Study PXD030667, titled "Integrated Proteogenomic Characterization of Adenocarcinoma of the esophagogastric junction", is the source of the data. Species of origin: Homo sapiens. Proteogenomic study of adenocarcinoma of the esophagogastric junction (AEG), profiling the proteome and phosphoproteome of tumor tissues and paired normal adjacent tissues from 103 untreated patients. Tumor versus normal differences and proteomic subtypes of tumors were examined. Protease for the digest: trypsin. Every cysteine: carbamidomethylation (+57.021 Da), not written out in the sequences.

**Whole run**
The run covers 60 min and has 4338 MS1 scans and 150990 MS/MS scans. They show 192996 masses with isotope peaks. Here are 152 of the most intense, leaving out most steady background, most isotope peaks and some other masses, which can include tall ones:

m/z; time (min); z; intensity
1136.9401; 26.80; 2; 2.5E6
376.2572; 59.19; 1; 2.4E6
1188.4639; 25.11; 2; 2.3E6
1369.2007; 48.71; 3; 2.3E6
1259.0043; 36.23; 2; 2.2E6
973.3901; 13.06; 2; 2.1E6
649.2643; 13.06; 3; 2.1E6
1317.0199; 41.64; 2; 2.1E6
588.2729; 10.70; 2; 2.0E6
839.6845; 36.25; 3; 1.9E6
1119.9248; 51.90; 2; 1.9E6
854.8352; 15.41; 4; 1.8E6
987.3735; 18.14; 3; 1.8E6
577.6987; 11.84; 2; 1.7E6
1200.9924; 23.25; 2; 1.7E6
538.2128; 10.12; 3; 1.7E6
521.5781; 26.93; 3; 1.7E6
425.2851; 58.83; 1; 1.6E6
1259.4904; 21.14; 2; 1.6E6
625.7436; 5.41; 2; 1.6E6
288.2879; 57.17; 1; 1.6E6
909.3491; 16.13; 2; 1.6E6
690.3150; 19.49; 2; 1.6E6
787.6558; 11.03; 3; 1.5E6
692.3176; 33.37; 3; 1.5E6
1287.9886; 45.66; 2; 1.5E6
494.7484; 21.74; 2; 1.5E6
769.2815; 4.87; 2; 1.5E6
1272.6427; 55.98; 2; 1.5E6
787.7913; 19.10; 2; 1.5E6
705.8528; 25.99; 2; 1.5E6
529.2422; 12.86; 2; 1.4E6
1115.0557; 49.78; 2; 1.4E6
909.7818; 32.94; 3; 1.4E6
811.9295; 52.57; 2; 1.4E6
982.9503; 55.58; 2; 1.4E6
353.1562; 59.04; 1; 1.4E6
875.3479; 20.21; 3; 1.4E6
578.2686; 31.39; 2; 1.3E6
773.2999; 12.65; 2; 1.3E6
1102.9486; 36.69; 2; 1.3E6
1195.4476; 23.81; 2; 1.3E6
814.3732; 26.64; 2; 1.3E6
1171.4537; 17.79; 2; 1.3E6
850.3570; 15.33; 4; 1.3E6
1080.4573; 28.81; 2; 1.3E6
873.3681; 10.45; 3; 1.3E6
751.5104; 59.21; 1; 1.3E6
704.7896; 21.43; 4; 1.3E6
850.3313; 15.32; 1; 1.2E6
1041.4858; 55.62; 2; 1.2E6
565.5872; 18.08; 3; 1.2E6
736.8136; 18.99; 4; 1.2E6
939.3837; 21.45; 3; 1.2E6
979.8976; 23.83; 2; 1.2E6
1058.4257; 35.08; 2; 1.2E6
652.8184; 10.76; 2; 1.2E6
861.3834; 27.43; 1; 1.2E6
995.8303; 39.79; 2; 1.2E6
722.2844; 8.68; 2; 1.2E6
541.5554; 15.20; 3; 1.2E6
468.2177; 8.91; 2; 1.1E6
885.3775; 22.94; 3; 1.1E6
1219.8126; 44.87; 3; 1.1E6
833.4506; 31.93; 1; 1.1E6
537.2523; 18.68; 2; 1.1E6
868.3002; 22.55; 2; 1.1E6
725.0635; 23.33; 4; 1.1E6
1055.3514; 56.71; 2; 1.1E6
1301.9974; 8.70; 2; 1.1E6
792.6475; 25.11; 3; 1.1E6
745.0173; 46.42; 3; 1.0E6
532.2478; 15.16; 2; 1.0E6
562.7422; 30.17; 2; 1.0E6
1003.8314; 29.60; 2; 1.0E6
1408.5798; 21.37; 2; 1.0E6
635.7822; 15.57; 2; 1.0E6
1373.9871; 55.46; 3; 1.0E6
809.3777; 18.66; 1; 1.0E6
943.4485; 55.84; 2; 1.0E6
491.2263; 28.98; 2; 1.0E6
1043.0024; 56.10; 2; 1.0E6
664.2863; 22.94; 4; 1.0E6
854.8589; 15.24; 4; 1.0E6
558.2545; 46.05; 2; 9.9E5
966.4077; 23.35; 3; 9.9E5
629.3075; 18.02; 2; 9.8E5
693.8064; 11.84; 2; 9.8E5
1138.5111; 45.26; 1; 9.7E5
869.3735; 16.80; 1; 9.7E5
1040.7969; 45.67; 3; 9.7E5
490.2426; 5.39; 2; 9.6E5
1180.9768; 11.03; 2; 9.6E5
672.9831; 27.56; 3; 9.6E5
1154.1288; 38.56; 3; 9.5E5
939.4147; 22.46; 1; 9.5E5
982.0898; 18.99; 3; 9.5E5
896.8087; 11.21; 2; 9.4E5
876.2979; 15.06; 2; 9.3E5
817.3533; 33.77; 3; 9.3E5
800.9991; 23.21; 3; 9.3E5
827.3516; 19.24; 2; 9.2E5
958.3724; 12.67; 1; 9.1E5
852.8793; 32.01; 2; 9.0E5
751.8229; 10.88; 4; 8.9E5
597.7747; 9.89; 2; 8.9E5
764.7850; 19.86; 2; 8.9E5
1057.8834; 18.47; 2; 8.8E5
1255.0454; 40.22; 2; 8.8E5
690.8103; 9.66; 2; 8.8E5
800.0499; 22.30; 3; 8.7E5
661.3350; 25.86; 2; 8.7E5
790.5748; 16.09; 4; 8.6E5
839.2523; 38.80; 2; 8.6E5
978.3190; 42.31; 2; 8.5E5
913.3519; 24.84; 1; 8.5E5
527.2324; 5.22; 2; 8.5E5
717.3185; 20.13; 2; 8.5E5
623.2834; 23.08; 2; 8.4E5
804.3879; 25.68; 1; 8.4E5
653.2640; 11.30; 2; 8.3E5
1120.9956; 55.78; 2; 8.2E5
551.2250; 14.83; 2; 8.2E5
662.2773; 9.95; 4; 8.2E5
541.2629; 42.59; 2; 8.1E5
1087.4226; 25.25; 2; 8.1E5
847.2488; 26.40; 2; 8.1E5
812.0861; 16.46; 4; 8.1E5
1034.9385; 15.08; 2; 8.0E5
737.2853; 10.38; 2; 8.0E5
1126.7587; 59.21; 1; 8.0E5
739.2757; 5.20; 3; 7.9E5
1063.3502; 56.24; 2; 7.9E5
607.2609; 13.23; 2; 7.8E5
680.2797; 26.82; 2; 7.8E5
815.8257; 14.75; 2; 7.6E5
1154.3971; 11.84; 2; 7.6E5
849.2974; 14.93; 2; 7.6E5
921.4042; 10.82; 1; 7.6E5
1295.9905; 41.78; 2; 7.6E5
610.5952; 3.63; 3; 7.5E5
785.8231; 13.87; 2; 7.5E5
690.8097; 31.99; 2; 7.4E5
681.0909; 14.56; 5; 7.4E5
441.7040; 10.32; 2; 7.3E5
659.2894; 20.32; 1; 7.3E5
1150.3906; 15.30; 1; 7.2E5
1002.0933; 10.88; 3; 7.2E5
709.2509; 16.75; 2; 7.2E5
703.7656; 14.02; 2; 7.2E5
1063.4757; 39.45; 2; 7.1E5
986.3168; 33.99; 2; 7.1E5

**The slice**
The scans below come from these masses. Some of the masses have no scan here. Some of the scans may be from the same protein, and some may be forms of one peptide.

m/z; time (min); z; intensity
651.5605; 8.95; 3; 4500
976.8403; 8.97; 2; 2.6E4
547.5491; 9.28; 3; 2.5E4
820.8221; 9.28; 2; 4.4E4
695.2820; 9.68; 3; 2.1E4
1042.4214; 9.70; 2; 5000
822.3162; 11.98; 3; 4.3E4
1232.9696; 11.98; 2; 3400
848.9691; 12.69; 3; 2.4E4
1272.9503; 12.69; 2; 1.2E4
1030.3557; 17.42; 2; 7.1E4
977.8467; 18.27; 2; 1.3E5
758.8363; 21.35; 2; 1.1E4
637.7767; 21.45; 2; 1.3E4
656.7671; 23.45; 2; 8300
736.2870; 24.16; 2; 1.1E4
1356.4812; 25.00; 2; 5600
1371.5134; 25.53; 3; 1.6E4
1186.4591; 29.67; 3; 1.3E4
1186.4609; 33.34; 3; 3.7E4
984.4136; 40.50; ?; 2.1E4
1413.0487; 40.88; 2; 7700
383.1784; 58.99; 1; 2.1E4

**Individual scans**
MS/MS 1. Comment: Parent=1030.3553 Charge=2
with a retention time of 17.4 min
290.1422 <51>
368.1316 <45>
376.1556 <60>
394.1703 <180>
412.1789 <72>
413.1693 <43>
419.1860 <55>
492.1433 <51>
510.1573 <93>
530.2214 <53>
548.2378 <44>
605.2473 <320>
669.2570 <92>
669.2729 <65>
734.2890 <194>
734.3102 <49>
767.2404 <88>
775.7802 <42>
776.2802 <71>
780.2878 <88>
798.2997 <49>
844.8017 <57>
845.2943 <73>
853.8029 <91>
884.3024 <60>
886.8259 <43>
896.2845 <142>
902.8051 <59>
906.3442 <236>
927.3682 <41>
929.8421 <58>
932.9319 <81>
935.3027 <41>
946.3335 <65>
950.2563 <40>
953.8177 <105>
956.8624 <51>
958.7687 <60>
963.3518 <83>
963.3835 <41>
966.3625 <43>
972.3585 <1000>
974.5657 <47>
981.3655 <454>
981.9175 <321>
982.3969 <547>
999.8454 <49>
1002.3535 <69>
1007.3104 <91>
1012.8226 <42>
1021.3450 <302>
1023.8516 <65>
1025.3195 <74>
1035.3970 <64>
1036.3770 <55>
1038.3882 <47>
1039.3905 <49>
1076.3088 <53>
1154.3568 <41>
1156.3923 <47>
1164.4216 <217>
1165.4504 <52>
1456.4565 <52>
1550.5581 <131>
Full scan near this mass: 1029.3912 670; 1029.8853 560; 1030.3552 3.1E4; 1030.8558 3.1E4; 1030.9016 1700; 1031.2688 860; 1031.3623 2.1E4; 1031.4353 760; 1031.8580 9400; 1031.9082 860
Matched peaks: 290.1422 [y2]; 412.1789 [b5-H3PO4]; 419.1860 [y3]; 492.1433 [b5-H2O]; 510.1573 [b5]; 530.2214 [y4-H2O]; 548.2378 [y4]; 605.2473 [y5]; 669.2729 [b7-H3PO4]; 734.2890 [y6]; 767.2404 [b7]; 775.7802 [y13²⁺]; 776.2802 [y13²⁺ isotope]; 798.2997 [b8-H3PO4]; 853.8029 [y15-H3PO4²⁺]; 896.2845 [b8]; 902.8051 [y15²⁺]; 906.3442 [y8]; 927.3682 [b9-H3PO4]; 981.3655 [p-H3PO4²⁺]; 1007.3104 [b9-H2O]; 1021.3450 [p-H2O²⁺]; 1025.3195 [b9]; 1035.3970 [y9]; 1154.3568 [b10]; 1164.4216 [y10]; 1550.5581 [y13]
Likeliest peptide: GPTSS(ph)PCEEEGDEGEEDR
Confidence: medium
Lower-ranked matches: GPTS(ph)SPCEEEGDEGEEDR - very low
These differ only in where the modification sits.

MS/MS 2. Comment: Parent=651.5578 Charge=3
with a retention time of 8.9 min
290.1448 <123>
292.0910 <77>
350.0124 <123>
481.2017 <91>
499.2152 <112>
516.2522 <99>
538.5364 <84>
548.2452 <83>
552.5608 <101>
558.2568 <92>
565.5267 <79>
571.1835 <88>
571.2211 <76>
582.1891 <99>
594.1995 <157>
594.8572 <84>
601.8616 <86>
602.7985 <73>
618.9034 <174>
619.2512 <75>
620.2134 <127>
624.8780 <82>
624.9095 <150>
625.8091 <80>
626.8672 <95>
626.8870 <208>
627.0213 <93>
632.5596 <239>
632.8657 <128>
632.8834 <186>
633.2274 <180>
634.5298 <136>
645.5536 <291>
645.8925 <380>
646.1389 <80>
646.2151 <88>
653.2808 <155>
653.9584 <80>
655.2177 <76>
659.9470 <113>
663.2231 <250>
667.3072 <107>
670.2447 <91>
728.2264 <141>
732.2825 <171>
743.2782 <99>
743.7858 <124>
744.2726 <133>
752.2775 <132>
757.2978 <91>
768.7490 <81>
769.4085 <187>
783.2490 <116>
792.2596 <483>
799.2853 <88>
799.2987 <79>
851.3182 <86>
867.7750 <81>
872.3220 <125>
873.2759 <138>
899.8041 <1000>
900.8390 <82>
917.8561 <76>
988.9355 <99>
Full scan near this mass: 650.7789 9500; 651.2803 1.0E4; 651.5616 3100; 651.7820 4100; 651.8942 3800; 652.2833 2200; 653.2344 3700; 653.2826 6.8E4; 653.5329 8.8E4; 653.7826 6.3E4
Matched peaks: 290.1448 [y2]; 481.2017 [b5-H2O]; 499.2152 [b5]; 618.9034 [p-H3PO4³⁺]; 632.5596 [y15³⁺]; 645.5536 [p-H2O³⁺]; 645.8925 [p-NH3³⁺]; 663.2231 [y10²⁺]; 732.2825 [y6-H3PO4]; 743.2782 [y12-H3PO4²⁺]; 743.7858 [y12-H3PO4²⁺ isotope]; 757.2978 [b7]; 783.2490 [y12-H2O²⁺]; 792.2596 [y12²⁺]; 872.3220 [b8]; 899.8041 [y14²⁺]
Likeliest peptide: GPSQEEEDNHS(ph)DEEDR
Confidence: high
Lower-ranked matches: n/a

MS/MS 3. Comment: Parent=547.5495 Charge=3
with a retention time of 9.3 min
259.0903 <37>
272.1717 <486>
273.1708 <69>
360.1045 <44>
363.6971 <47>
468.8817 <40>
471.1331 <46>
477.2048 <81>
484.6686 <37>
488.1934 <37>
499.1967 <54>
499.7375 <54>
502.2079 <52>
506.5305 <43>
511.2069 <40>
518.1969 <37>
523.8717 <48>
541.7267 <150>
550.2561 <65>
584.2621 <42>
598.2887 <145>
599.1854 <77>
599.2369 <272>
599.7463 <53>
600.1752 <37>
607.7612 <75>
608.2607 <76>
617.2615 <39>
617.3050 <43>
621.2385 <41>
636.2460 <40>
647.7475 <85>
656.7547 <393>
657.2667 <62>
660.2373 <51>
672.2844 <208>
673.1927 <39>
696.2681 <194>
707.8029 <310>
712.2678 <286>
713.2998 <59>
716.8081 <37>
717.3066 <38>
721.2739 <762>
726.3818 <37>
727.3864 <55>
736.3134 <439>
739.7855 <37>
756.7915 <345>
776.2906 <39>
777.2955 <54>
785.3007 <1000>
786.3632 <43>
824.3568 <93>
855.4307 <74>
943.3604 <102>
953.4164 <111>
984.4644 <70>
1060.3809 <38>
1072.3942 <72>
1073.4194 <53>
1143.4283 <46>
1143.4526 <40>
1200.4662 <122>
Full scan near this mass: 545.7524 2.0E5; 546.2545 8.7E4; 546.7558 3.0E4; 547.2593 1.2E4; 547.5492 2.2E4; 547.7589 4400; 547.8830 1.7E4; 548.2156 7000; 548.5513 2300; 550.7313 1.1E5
Matched peaks: 259.0903 [EE internal]; 272.1717 [y2]; 360.1045 [EDD internal]; 363.6971 [y7-H3PO4²⁺]; 477.2048 [y8²⁺]; 502.2079 [DEEK internal]; 523.8717 [y14³⁺]; 541.7267 [y9²⁺]; 550.2561 [y10-H3PO4²⁺]; 598.2887 [y6-H3PO4]; 599.2369 [y10²⁺]; 607.7612 [y11-H3PO4²⁺]; 608.2607 [y11-H3PO4²⁺ isotope]; 621.2385 [y5-H2O]; 636.2460 [b13-H3PO4²⁺]; 647.7475 [y11-H2O²⁺]; 656.7547 [y11²⁺]; 672.2844 [y12-H3PO4²⁺]; 696.2681 [y6]; 707.8029 [y13-H3PO4²⁺]; 712.2678 [y12-H2O²⁺]; 721.2739 [y12²⁺]; 726.3818 [y7-H3PO4]; 736.3134 [y14-H3PO4²⁺]; 756.7915 [y13²⁺]; 776.2906 [y14-H2O²⁺]; 785.3007 [y14²⁺]; 824.3568 [y7]; 855.4307 [y8-H3PO4]; 953.4164 [y8]; 984.4644 [y9-H3PO4]
Likeliest peptide: AGAEDDEEKGEGT(ph)PR
Confidence: high
Lower-ranked matches: n/a

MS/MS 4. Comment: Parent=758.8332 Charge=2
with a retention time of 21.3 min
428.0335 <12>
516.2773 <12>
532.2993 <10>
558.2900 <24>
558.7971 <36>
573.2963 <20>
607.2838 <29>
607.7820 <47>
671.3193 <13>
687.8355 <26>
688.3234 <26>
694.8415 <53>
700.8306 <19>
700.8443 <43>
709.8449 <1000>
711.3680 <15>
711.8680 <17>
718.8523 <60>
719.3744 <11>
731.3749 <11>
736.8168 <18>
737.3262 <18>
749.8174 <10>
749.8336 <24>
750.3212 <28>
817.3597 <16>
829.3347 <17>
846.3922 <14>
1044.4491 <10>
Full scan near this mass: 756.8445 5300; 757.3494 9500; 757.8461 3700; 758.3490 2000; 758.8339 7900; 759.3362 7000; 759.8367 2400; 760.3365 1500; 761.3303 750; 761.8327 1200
Matched peaks: 558.2900 [y10-H3PO4²⁺]; 573.2963 [b5]; 607.2838 [y10²⁺]; 688.3234 [b6]; 709.8449 [p-H3PO4²⁺]; 731.3749 [y7-H3PO4]; 749.8336 [p-H2O²⁺]; 750.3212 [p-NH3²⁺]; 817.3597 [b7]; 829.3347 [y7]; 846.3922 [y8-H3PO4]; 1044.4491 [b10-H3PO4]
Likeliest peptide: TSDLRDEAS(ph)SVTR
Confidence: low
Lower-ranked matches: TSDLRDEASS(ph)VTR - low; TSDLRDEASSVT(ph)R - very low
These differ only in where the modification sits.

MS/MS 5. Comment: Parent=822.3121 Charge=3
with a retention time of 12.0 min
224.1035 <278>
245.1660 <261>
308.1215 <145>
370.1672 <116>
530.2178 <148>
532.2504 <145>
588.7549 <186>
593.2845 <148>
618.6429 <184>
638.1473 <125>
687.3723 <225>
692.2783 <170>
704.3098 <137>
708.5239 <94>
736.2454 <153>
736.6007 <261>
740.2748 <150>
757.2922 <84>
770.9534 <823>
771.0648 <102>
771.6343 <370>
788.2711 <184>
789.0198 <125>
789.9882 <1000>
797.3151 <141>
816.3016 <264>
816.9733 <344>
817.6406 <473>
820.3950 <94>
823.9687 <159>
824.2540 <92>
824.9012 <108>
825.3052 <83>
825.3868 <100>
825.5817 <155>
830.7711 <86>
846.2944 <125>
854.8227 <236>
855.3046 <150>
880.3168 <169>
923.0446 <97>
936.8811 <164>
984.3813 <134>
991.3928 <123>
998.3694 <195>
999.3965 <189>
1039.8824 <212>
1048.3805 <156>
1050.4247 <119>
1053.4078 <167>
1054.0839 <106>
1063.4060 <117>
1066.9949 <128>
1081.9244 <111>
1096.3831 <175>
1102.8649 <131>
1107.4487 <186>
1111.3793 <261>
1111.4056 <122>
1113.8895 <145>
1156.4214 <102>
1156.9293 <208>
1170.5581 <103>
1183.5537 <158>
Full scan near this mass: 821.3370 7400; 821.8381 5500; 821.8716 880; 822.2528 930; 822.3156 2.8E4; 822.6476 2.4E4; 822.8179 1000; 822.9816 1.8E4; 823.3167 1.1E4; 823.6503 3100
Matched peaks: 224.1035 [b3-H2O]; 370.1672 [b4]; 530.2178 [EEDR internal]; 687.3723 [y6]; 740.2748 [b7-NH3]; 757.2922 [b7]; 770.9534 [y19³⁺]; 797.3151 [y13²⁺]; 816.3016 [p-H2O³⁺]; 846.2944 [y14-NH3²⁺]; 854.8227 [y14²⁺]; 855.3046 [b8-NH3]; 999.3965 [y17-H3PO4²⁺]; 1039.8824 [y17-NH3²⁺]; 1048.3805 [y17²⁺]; 1063.4060 [y18-H3PO4²⁺]; 1102.8649 [b19-NH3²⁺]; 1111.4056 [b19²⁺]
Likeliest peptide: GPSQEEEDNHS(ph)DEEDRASEPK
Confidence: fairly high
Lower-ranked matches: n/a

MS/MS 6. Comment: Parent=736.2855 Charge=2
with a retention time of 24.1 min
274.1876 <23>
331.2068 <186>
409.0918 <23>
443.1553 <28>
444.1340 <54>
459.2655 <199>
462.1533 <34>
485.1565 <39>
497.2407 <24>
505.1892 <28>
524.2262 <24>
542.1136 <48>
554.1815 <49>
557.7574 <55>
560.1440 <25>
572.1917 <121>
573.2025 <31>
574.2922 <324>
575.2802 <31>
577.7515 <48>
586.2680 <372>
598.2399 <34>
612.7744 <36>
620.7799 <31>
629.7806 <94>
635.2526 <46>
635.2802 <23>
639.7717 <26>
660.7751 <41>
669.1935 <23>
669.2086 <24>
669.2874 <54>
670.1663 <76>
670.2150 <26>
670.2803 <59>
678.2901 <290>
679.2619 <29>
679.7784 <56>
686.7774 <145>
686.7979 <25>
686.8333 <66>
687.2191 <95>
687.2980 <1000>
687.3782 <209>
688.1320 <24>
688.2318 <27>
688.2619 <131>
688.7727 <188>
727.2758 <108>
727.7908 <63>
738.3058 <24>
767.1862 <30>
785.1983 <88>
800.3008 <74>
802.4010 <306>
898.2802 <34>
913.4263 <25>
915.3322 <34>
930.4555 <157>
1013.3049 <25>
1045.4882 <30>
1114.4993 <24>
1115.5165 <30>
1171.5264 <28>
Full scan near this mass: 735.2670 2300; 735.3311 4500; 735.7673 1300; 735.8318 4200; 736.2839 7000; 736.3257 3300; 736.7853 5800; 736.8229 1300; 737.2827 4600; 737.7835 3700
Matched peaks: 274.1876 [y2]; 331.2068 [y3]; 444.1340 [b5-H3PO4]; 459.2655 [y5]; 542.1136 [b5]; 557.7574 [y11-H3PO4²⁺]; 572.1917 [b6-H3PO4]; 574.2922 [y6]; 586.2680 [y12-H3PO4²⁺]; 598.2399 [y11-NH3²⁺]; 629.7806 [y13-H3PO4²⁺]; 635.2526 [y12²⁺]; 670.1663 [b6]; 687.2191 [b7-H3PO4]; 687.2980 [p-H3PO4²⁺]; 687.3782 [y7]; 727.2758 [p-H2O²⁺]; 767.1862 [b7-H2O]; 785.1983 [b7]; 800.3008 [b8-H3PO4]; 802.4010 [y8]; 898.2802 [b8]; 913.4263 [y9-NH3]; 915.3322 [b9-H3PO4]; 930.4555 [y9]; 1013.3049 [b9]; 1045.4882 [y10]; 1114.4993 [y11-H3PO4]; 1171.5264 [y12-H3PO4]
Likeliest peptide: DSGS(ph)DQDLDGAGVR
Confidence: high
Lower-ranked matches: n/a

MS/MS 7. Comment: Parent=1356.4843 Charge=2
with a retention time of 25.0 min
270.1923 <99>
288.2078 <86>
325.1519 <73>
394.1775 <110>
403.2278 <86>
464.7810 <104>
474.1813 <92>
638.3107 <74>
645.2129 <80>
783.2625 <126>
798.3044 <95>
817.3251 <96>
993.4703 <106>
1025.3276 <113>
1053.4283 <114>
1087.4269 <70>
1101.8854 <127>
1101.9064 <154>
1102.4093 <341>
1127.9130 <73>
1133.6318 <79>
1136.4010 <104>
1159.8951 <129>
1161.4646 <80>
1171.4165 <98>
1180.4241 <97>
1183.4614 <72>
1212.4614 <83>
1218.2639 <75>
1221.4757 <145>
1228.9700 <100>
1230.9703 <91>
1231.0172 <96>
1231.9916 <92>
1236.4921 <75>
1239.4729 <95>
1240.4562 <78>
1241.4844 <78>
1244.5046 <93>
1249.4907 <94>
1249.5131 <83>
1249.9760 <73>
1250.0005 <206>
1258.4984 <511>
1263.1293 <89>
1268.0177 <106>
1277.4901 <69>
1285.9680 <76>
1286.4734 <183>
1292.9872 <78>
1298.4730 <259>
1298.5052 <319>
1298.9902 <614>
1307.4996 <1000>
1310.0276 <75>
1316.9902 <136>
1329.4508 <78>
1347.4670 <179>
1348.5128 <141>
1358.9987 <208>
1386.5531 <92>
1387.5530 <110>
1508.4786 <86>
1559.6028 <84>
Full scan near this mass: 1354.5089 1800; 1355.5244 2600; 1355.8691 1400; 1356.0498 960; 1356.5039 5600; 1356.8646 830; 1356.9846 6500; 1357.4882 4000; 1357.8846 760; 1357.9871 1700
Matched peaks: 270.1923 [y2-H2O]; 288.2078 [y2]; 325.1519 [b4-H2O]; 403.2278 [y3]; 798.3044 [b8-H3PO4]; 1025.3276 [b9]; 1053.4283 [y8-H2O]; 1101.9064 [y18²⁺]; 1102.4093 [y18²⁺ isotope]; 1136.4010 [y19-H3PO4²⁺]; 1183.4614 [y9-NH3]; 1307.4996 [p-H3PO4²⁺]; 1347.4670 [p-H2O²⁺]; 1386.5531 [y11]; 1387.5530 [y11 isotope]
Likeliest peptide: GPTSS(ph)PCEEEGDEGEEDRTS(ph)DLR
Confidence: low
Lower-ranked matches: GPTS(ph)SPCEEEGDEGEEDRTS(ph)DLR - very low; GPTSS(ph)PCEEEGDEGEEDRT(ph)SDLR - very low
These differ only in where the modification sits.

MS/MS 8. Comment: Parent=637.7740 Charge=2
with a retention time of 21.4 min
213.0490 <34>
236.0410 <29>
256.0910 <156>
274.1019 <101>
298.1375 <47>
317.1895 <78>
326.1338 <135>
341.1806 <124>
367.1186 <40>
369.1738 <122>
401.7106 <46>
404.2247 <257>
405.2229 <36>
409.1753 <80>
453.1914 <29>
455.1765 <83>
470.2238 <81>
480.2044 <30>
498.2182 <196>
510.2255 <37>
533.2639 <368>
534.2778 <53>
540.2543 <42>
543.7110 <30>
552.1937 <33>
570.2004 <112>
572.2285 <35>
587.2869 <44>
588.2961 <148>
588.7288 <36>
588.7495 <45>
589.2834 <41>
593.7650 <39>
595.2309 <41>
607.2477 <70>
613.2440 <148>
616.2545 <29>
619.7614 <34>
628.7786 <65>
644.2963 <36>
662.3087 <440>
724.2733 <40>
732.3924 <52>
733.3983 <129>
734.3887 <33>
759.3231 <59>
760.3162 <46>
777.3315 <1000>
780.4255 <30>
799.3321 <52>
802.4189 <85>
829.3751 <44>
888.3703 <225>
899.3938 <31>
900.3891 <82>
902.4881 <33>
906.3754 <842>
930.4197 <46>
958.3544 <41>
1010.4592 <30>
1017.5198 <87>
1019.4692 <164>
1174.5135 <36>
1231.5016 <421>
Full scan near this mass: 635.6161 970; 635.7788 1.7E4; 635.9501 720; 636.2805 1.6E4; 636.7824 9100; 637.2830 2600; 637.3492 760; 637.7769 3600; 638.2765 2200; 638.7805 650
Matched peaks: 256.0910 [b3]; 298.1375 [S(-h2o)DL internal]; 317.1895 [y3]; 341.1806 [a4]; 369.1738 [b4]; 404.2247 [y4]; 470.2238 [a5]; 480.2044 [b5-H2O]; 498.2182 [b5]; 510.2255 [y9²⁺]; 533.2639 [y5]; 595.2309 [b6-H2O]; 613.2440 [b6]; 628.7786 [p-H2O²⁺]; 644.2963 [y6-H2O]; 662.3087 [y6]; 724.2733 [b7-H2O]; 759.3231 [y7-H2O]; 760.3162 [y7-NH3]; 777.3315 [y7]; 888.3703 [y8-H2O]; 906.3754 [y8]; 958.3544 [b9]; 1019.4692 [y9]
Likeliest peptide: AS(-h2o)DLEDEESAAR
Confidence: medium
Lower-ranked matches: ASD(-h2o)LEDEESAAR - very low
These differ only in where the modification sits.

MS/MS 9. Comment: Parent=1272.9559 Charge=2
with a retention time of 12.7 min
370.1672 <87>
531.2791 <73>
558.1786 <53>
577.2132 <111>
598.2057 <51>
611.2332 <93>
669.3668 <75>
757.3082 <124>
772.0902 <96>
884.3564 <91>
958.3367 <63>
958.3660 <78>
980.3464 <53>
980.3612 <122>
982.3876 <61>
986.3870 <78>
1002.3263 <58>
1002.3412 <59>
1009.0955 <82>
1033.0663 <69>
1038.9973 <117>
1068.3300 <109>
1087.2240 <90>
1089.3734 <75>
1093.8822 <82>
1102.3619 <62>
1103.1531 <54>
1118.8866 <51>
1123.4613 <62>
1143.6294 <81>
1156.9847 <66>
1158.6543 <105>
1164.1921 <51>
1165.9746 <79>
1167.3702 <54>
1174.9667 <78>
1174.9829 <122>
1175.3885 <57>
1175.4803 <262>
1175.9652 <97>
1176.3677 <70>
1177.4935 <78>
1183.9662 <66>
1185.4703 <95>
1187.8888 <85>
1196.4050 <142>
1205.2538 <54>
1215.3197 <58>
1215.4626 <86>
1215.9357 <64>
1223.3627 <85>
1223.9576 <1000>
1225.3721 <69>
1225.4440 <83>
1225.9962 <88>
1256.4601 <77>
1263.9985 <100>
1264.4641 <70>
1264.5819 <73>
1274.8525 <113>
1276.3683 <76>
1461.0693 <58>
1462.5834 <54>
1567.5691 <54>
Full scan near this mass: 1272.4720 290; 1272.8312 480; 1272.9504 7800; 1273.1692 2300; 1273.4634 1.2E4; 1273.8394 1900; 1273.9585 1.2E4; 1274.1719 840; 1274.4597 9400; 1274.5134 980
Matched peaks: 370.1672 [b4]; 611.2332 [y5]; 669.3668 [y6-H3PO4]; 757.3082 [b7]; 986.3870 [b9]; 1223.9576 [p-H3PO4²⁺]; 1264.4641 [p-NH3²⁺]
Likeliest peptide: GPSQEEEDNHS(ph)DEEDRAS(ph)EPK
Confidence: fairly high
Lower-ranked matches: n/a

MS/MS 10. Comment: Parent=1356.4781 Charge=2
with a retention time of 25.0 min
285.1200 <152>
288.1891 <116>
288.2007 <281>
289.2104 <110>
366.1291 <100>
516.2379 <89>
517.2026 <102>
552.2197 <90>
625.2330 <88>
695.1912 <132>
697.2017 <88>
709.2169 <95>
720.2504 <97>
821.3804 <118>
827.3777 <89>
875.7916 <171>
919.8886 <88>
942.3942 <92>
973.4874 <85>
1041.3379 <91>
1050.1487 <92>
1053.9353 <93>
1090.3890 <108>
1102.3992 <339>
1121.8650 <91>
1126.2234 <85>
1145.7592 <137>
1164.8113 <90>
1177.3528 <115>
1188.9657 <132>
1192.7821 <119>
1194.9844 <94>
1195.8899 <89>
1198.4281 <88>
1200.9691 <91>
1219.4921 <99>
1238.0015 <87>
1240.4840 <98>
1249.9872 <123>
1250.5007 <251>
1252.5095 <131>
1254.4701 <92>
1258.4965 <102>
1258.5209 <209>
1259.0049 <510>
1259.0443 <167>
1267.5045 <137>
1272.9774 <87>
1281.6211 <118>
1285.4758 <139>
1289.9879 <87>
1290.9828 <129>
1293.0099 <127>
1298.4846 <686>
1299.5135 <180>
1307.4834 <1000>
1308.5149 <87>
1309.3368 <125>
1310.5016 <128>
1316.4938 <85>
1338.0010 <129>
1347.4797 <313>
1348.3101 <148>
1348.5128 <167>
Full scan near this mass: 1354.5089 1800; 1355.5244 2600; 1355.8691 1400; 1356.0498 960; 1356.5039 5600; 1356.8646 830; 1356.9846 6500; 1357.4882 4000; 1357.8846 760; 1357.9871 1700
Matched peaks: 288.2007 [y2]; 552.2197 [y4-H2O]; 827.3777 [y6]; 942.3942 [y7]; 973.4874 [y8-H3PO4]; 1240.4840 [y10-NH3]; 1307.4834 [p-H3PO4²⁺]; 1347.4797 [p-H2O²⁺]
Likeliest peptide: GPTSS(ph)PCEEEGDEGEEDRTS(ph)DLR
Confidence: very low
Lower-ranked matches: GPTS(ph)SPCEEEGDEGEEDRTS(ph)DLR - very low; GPT(ph)SSPCEEEGDEGEEDRTS(ph)DLR - very low
These differ only in where the modification sits.

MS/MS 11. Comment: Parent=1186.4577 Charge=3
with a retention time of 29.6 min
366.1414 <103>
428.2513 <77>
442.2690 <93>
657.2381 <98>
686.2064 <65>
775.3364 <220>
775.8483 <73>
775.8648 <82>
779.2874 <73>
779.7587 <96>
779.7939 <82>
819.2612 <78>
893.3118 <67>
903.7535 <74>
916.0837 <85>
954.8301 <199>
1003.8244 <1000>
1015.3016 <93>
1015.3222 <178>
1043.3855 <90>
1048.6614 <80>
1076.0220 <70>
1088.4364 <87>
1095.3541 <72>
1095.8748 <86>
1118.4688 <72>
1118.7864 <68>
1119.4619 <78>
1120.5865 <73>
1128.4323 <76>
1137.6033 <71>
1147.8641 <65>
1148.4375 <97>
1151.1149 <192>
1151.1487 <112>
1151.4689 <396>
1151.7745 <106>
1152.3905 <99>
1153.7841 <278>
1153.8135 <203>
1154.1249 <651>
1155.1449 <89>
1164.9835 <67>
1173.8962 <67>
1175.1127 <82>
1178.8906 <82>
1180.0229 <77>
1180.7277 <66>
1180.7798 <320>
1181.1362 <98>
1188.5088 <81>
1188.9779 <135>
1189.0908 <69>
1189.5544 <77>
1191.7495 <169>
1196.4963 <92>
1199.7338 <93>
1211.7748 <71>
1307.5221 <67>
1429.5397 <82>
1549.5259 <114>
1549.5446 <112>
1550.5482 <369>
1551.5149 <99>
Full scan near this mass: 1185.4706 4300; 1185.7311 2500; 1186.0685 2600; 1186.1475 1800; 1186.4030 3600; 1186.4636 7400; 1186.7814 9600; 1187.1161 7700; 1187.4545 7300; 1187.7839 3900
Matched peaks: 1153.7841 [p-H3PO4³⁺]; 1154.1249 [p-H3PO4³⁺ isotope]; 1164.9835 [y20-H3PO4²⁺]; 1180.7798 [p-NH3³⁺]; 1307.5221 [b23²⁺]; 1429.5397 [b25²⁺]
Likeliest peptide: GPTSSPCEEEGDEGEEDRTS(ph)DLRDEASS(ph)VTR
Confidence: very low
Lower-ranked matches: GPTSSPCEEEGDEGEEDRTS(ph)DLRDEAS(ph)SVTR - very low; GPTSS(ph)PCEEEGDEGEEDRTSDLRDEASS(ph)VTR - very low; GPTSS(ph)PCEEEGDEGEEDRTSDLRDEAS(ph)SVTR - very low
These differ only in where the modification sits.

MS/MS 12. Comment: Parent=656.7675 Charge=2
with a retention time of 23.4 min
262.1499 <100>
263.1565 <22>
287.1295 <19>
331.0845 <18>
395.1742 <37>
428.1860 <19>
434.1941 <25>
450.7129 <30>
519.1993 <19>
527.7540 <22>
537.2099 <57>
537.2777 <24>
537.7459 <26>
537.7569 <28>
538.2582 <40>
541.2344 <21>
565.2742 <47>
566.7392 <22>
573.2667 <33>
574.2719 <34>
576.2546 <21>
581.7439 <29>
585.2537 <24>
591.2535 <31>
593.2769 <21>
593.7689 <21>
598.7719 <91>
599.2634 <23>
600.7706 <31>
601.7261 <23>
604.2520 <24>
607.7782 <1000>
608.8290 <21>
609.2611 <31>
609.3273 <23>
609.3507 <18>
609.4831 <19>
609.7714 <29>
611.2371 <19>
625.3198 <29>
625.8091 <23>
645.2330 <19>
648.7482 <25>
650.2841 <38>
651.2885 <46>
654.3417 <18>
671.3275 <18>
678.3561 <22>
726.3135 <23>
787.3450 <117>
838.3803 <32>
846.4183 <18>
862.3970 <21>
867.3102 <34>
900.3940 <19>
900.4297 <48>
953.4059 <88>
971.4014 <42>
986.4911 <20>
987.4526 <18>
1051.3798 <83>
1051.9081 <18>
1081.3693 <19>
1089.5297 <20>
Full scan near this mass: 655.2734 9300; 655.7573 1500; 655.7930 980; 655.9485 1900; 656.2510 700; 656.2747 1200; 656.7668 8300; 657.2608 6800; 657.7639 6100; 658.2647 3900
Matched peaks: -
Likeliest peptide: no peptide assigned

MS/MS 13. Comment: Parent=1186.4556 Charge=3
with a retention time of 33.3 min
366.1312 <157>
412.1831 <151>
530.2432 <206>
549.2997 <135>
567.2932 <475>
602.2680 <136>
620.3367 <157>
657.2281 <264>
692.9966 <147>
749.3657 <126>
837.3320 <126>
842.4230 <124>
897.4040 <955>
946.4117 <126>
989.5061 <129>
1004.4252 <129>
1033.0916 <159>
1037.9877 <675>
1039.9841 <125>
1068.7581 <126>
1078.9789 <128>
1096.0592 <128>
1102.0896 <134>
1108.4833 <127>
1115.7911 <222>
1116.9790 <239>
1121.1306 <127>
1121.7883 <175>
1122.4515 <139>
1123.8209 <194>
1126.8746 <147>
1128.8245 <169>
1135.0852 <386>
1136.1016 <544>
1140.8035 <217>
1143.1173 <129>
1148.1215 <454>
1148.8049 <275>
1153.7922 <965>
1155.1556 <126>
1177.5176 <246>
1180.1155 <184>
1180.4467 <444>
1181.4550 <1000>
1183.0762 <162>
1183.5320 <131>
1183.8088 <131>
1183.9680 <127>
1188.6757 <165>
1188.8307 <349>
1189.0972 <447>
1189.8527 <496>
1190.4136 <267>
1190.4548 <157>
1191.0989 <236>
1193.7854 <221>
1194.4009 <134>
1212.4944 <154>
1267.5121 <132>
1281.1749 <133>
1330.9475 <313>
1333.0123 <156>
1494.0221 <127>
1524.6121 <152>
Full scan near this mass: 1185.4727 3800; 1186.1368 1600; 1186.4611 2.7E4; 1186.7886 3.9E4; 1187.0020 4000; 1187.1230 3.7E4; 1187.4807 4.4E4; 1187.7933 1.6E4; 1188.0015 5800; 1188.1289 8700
Matched peaks: 412.1831 [b5-H3PO4]; 549.2997 [y5]; 567.2932 [y10²⁺]; 620.3367 [y6]; 749.3657 [y7]; 1153.7922 [p-H3PO4³⁺]; 1180.4467 [p-H2O³⁺]; 1524.6121 [y26²⁺]
Likeliest peptide: GPTSS(ph)PCEEEGDEGEEDRTS(ph)DLRDEASSVTR
Confidence: very low
Lower-ranked matches: GPTSS(ph)PCEEEGDEGEEDRT(ph)SDLRDEASSVTR - very low
These differ only in where the modification sits.

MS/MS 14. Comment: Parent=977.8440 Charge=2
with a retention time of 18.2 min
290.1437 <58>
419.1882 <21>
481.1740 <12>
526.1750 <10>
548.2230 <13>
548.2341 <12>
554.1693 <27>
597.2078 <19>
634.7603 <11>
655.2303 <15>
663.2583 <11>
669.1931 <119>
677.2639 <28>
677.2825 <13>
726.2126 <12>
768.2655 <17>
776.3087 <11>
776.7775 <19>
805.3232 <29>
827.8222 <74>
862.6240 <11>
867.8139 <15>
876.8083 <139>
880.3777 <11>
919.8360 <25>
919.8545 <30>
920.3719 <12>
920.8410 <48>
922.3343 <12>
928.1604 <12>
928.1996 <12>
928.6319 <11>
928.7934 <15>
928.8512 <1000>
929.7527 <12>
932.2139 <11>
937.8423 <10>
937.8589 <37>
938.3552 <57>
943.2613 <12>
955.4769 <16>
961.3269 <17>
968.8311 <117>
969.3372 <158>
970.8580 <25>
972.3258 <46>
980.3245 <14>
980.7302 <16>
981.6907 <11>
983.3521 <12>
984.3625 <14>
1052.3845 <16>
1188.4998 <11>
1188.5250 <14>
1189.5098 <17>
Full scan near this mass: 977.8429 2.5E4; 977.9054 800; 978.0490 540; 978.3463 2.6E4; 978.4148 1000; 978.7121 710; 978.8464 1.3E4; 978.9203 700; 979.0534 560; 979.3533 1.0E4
Matched peaks: 290.1437 [y2]; 419.1882 [y3]; 548.2341 [y4]; 663.2583 [y5]; 984.3625 [y8-NH3]
Likeliest peptide: GPS(ph)QEEEDNHSDEEDR via the M+2 peak
Confidence: very low
Lower-ranked matches: GPSQEEEDNHS(ph)DEEDR via the M+2 peak - very low
These differ only in where the modification sits.

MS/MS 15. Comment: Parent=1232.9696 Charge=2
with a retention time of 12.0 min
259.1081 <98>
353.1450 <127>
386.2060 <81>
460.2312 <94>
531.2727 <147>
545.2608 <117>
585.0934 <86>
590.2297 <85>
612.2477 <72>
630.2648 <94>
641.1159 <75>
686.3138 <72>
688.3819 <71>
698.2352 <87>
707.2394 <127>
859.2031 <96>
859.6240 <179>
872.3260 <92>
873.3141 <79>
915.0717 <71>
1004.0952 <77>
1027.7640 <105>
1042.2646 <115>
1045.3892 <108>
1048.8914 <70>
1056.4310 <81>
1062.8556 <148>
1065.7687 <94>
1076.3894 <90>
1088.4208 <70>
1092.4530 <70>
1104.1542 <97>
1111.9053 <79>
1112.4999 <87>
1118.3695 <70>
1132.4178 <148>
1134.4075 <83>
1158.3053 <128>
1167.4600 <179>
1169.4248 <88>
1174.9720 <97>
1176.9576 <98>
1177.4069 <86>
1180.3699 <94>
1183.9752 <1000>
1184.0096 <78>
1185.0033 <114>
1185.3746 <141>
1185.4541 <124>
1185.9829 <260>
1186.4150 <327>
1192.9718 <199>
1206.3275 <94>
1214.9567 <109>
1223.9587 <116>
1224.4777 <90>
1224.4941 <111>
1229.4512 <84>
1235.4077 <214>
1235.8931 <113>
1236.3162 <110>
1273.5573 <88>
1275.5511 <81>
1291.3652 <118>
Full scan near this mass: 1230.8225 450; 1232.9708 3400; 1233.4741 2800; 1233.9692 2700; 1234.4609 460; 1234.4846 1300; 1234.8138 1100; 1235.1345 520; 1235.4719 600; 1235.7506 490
Matched peaks: 353.1450 [b4-NH3]; 460.2312 [y4]; 531.2727 [y5]; 872.3260 [b8]; 1183.9752 [p-H3PO4²⁺]; 1223.9587 [p-H2O²⁺]; 1224.4777 [p-NH3²⁺]
Likeliest peptide: GPSQEEEDNHS(ph)DEEDRASEPK
Confidence: very low
Lower-ranked matches: GPSQEEEDNHSDEEDRAS(ph)EPK - very low
These differ only in where the modification sits.

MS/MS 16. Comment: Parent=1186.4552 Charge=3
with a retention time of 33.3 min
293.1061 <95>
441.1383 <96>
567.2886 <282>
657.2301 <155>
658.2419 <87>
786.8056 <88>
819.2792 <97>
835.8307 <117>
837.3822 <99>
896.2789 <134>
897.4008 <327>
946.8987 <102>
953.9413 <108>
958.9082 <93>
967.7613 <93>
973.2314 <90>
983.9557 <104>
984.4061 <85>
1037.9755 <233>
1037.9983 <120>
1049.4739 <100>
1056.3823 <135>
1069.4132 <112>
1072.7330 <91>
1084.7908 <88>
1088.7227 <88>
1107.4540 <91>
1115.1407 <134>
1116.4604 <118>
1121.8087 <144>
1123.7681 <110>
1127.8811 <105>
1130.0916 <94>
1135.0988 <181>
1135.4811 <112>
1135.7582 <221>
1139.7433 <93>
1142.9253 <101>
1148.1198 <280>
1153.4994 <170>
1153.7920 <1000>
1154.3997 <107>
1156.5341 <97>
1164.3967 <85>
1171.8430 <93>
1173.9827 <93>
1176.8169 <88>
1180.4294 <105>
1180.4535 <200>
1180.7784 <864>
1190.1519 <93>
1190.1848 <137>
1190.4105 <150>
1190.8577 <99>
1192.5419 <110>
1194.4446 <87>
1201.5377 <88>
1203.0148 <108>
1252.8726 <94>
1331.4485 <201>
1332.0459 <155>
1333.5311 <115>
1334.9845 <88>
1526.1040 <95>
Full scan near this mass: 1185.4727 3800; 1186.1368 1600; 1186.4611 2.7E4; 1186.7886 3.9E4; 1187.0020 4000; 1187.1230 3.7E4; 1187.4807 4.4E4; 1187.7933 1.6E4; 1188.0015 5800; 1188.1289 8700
Matched peaks: 567.2886 [y10²⁺]; 896.2789 [b8]; 958.9082 [y16²⁺]; 1056.3823 [b10-H3PO4]; 1107.4540 [y19-H2O²⁺]; 1116.4604 [y19²⁺]; 1153.4994 [y21-H3PO4²⁺]; 1153.7920 [p-H3PO4³⁺]; 1173.9827 [y20²⁺]; 1180.4535 [p-H2O³⁺]; 1180.7784 [p-NH3³⁺]
Likeliest peptide: GPTSS(ph)PCEEEGDEGEEDRTS(ph)DLRDEASSVTR
Confidence: very low
Lower-ranked matches: GPTSS(ph)PCEEEGDEGEEDRT(ph)SDLRDEASSVTR - very low; GPTS(ph)SPCEEEGDEGEEDRTS(ph)DLRDEASSVTR - very low; GPTSS(ph)PCEEEGDEGEEDRTSDLRDEASS(ph)VTR - very low
These differ only in where the modification sits.

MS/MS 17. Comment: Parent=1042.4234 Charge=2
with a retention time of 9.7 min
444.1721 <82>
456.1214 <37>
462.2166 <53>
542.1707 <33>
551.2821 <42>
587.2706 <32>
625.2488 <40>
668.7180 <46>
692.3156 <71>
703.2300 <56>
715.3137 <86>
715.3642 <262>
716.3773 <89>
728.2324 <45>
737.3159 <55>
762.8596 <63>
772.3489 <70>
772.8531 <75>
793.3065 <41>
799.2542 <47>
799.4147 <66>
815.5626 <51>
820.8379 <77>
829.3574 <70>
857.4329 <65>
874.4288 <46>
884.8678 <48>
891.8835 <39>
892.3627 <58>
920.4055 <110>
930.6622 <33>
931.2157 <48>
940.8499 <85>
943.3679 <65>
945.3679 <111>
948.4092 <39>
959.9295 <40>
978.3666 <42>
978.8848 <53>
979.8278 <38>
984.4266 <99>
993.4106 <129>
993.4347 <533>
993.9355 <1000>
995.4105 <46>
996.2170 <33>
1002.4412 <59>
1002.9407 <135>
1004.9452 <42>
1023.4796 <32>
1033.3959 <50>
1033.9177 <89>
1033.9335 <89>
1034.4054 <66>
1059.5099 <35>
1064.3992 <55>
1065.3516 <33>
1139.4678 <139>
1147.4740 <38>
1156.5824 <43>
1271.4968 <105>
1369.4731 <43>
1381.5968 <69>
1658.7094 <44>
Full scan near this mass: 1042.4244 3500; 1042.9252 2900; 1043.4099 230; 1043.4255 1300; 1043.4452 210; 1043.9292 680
Relative to scan 3, this peptide measures about 443.21 Da heavier. Moved by the same mass, divided by the ion's charge: that scan's y2 to 715.3642 (y6 here), y6 to 1139.4678 (y10 here), y10²⁺ to 820.8379 (y14²⁺ here).
Matched peaks: 444.1721 [b5]; 462.2166 [y4]; 715.3642 [y6]; 799.2542 [b8-H2O]; 820.8379 [y14²⁺]; 829.3574 [y15-H3PO4²⁺]; 891.8835 [b17-H3PO4²⁺]; 940.8499 [b17²⁺]; 945.3679 [b9]; 993.4347 [p-H3PO4²⁺]; 993.9355 [p-H3PO4²⁺ isotope]; 1033.3959 [p-H2O²⁺]; 1033.9177 [p-NH3²⁺]; 1139.4678 [y10]; 1271.4968 [b13-H3PO4]; 1369.4731 [b13]
Likeliest peptide: AGAEDDEEKGEGT(ph)PREEGK
Confidence: fairly high
Lower-ranked matches: n/a

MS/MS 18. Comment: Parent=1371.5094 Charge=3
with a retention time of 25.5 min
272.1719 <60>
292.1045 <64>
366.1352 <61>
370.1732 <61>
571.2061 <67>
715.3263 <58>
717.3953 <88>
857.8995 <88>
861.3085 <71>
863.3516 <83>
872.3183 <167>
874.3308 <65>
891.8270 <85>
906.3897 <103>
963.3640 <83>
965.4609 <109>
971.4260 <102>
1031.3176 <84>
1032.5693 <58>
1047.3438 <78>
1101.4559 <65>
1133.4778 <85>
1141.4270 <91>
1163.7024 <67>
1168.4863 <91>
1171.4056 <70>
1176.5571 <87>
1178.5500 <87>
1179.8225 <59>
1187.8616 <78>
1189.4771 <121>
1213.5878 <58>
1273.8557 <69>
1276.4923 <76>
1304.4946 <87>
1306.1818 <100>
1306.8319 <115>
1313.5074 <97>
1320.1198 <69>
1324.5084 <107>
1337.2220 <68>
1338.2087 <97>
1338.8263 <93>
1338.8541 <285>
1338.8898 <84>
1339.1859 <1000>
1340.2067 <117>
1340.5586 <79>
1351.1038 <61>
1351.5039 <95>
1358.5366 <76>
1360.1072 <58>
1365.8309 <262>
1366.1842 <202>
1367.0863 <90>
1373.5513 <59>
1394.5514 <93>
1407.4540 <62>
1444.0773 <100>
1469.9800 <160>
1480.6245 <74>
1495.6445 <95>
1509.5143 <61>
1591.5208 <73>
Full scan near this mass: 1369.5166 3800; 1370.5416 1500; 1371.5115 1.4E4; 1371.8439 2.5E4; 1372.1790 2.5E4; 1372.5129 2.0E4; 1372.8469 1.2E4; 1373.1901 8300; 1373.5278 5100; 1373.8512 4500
Matched peaks: 370.1732 [b4]; 717.3953 [y6]; 872.3183 [b8]; 906.3897 [y15²⁺]; 1176.5571 [y10]; 1338.8541 [p-H3PO4³⁺]; 1339.1859 [p-H3PO4³⁺ isotope]; 1365.8309 [p-NH3³⁺]
Likeliest peptide: GPSQEEEDNHS(ph)DEEDRAS(ph)EPKS(ph)QDQDSEVNELSR
Confidence: very low
Lower-ranked matches: GPSQEEEDNHS(ph)DEEDRAS(ph)EPKSQDQDS(ph)EVNELSR - very low
These differ only in where the modification sits.

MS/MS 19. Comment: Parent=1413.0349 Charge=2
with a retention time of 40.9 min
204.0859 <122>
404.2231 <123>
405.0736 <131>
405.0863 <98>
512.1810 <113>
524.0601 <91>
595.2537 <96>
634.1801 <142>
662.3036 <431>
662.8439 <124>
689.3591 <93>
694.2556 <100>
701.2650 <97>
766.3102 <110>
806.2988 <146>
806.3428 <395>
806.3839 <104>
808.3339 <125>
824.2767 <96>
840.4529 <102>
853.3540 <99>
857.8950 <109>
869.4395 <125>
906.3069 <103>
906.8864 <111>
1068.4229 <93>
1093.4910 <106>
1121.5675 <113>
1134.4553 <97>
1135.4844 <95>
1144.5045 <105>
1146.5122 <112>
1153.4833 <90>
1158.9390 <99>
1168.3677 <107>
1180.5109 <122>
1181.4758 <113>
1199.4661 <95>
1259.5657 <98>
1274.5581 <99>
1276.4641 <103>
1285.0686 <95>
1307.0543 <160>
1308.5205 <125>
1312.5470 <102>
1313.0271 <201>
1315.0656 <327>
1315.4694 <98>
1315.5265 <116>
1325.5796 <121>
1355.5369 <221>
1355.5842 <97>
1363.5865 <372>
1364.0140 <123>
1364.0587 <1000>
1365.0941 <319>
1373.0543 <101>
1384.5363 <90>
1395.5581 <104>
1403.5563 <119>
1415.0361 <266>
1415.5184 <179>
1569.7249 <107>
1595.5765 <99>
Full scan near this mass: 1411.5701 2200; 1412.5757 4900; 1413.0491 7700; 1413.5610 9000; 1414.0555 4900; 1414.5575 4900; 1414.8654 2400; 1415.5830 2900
Matched peaks: 404.2231 [y4]; 662.3036 [y6]; 857.8950 [y17-H3PO4²⁺]; 906.8864 [y17²⁺]; 1093.4910 [y21-H3PO4²⁺]; 1199.4661 [b13-H3PO4]; 1274.5581 [y12-H3PO4]; 1355.5369 [y25²⁺]; 1355.5842 [b14-H3PO4]; 1364.0587 [p-H3PO4²⁺]
Likeliest peptide: DSGS(ph)DQDLDGAGVRAS(ph)DLEDEESAAR
Confidence: medium
Lower-ranked matches: DS(ph)GSDQDLDGAGVRAS(ph)DLEDEESAAR - very low
These differ only in where the modification sits.

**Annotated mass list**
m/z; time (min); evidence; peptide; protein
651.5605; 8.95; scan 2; GPSQEEEDNHS(ph)DEEDR; ZC3H18
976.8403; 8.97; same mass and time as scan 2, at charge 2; GPSQEEEDNHS(ph)DEEDR; ZC3H18
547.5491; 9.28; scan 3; AGAEDDEEKGEGT(ph)PR; ZC3H18
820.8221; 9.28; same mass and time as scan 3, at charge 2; AGAEDDEEKGEGT(ph)PR; ZC3H18
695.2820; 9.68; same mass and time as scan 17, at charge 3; AGAEDDEEKGEGT(ph)PREEGK; ZC3H18
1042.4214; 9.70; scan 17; AGAEDDEEKGEGT(ph)PREEGK; ZC3H18
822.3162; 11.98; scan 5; GPSQEEEDNHS(ph)DEEDRASEPK; ZC3H18
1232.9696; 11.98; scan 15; GPSQEEEDNHS(ph)DEEDRASEPK (only a guess); ZC3H18, if the peptide is right
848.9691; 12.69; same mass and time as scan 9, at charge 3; GPSQEEEDNHS(ph)DEEDRAS(ph)EPK; ZC3H18
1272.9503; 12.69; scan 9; GPSQEEEDNHS(ph)DEEDRAS(ph)EPK; ZC3H18
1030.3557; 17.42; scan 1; GPTSS(ph)PCEEEGDEGEEDR (site uncertain); ZC3H18
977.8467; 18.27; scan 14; GPS(ph)QEEEDNHSDEEDR via the M+2 peak (only a guess); ZC3H18, if the peptide is right
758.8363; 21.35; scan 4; TSDLRDEAS(ph)SVTR (site uncertain); ZC3H18
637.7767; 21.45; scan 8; AS(-h2o)DLEDEESAAR (site uncertain); ZC3H18
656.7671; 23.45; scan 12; unknown; -
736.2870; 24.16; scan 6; DSGS(ph)DQDLDGAGVR; ZC3H18
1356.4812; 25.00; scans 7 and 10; GPTSS(ph)PCEEEGDEGEEDRTS(ph)DLR (site uncertain); ZC3H18
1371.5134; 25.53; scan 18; GPSQEEEDNHS(ph)DEEDRAS(ph)EPKS(ph)QDQDSEVNELSR (only a guess); ZC3H18, if the peptide is right
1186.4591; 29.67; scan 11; GPTSSPCEEEGDEGEEDRTS(ph)DLRDEASS(ph)VTR (only a guess); ZC3H18, if the peptide is right
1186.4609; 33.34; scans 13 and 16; GPTSS(ph)PCEEEGDEGEEDRTS(ph)DLRDEASSVTR (only a guess); ZC3H18, if the peptide is right
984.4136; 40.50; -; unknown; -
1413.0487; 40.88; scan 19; DSGS(ph)DQDLDGAGVRAS(ph)DLEDEESAAR (site uncertain); ZC3H18
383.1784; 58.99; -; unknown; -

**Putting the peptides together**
- Scans 1, 2, 3, 4, 5, 6, 7, 8, 9, 17 and 19: 10 peptides of Zinc finger CCCH domain-containing protein 18 (ZC3H18, Q86VM9). These scans cover residues 31-77, 91-121 and 150-168 of its 953 residues. Scans 10, 11, 13, 14, 15, 16 and 18 may belong here too.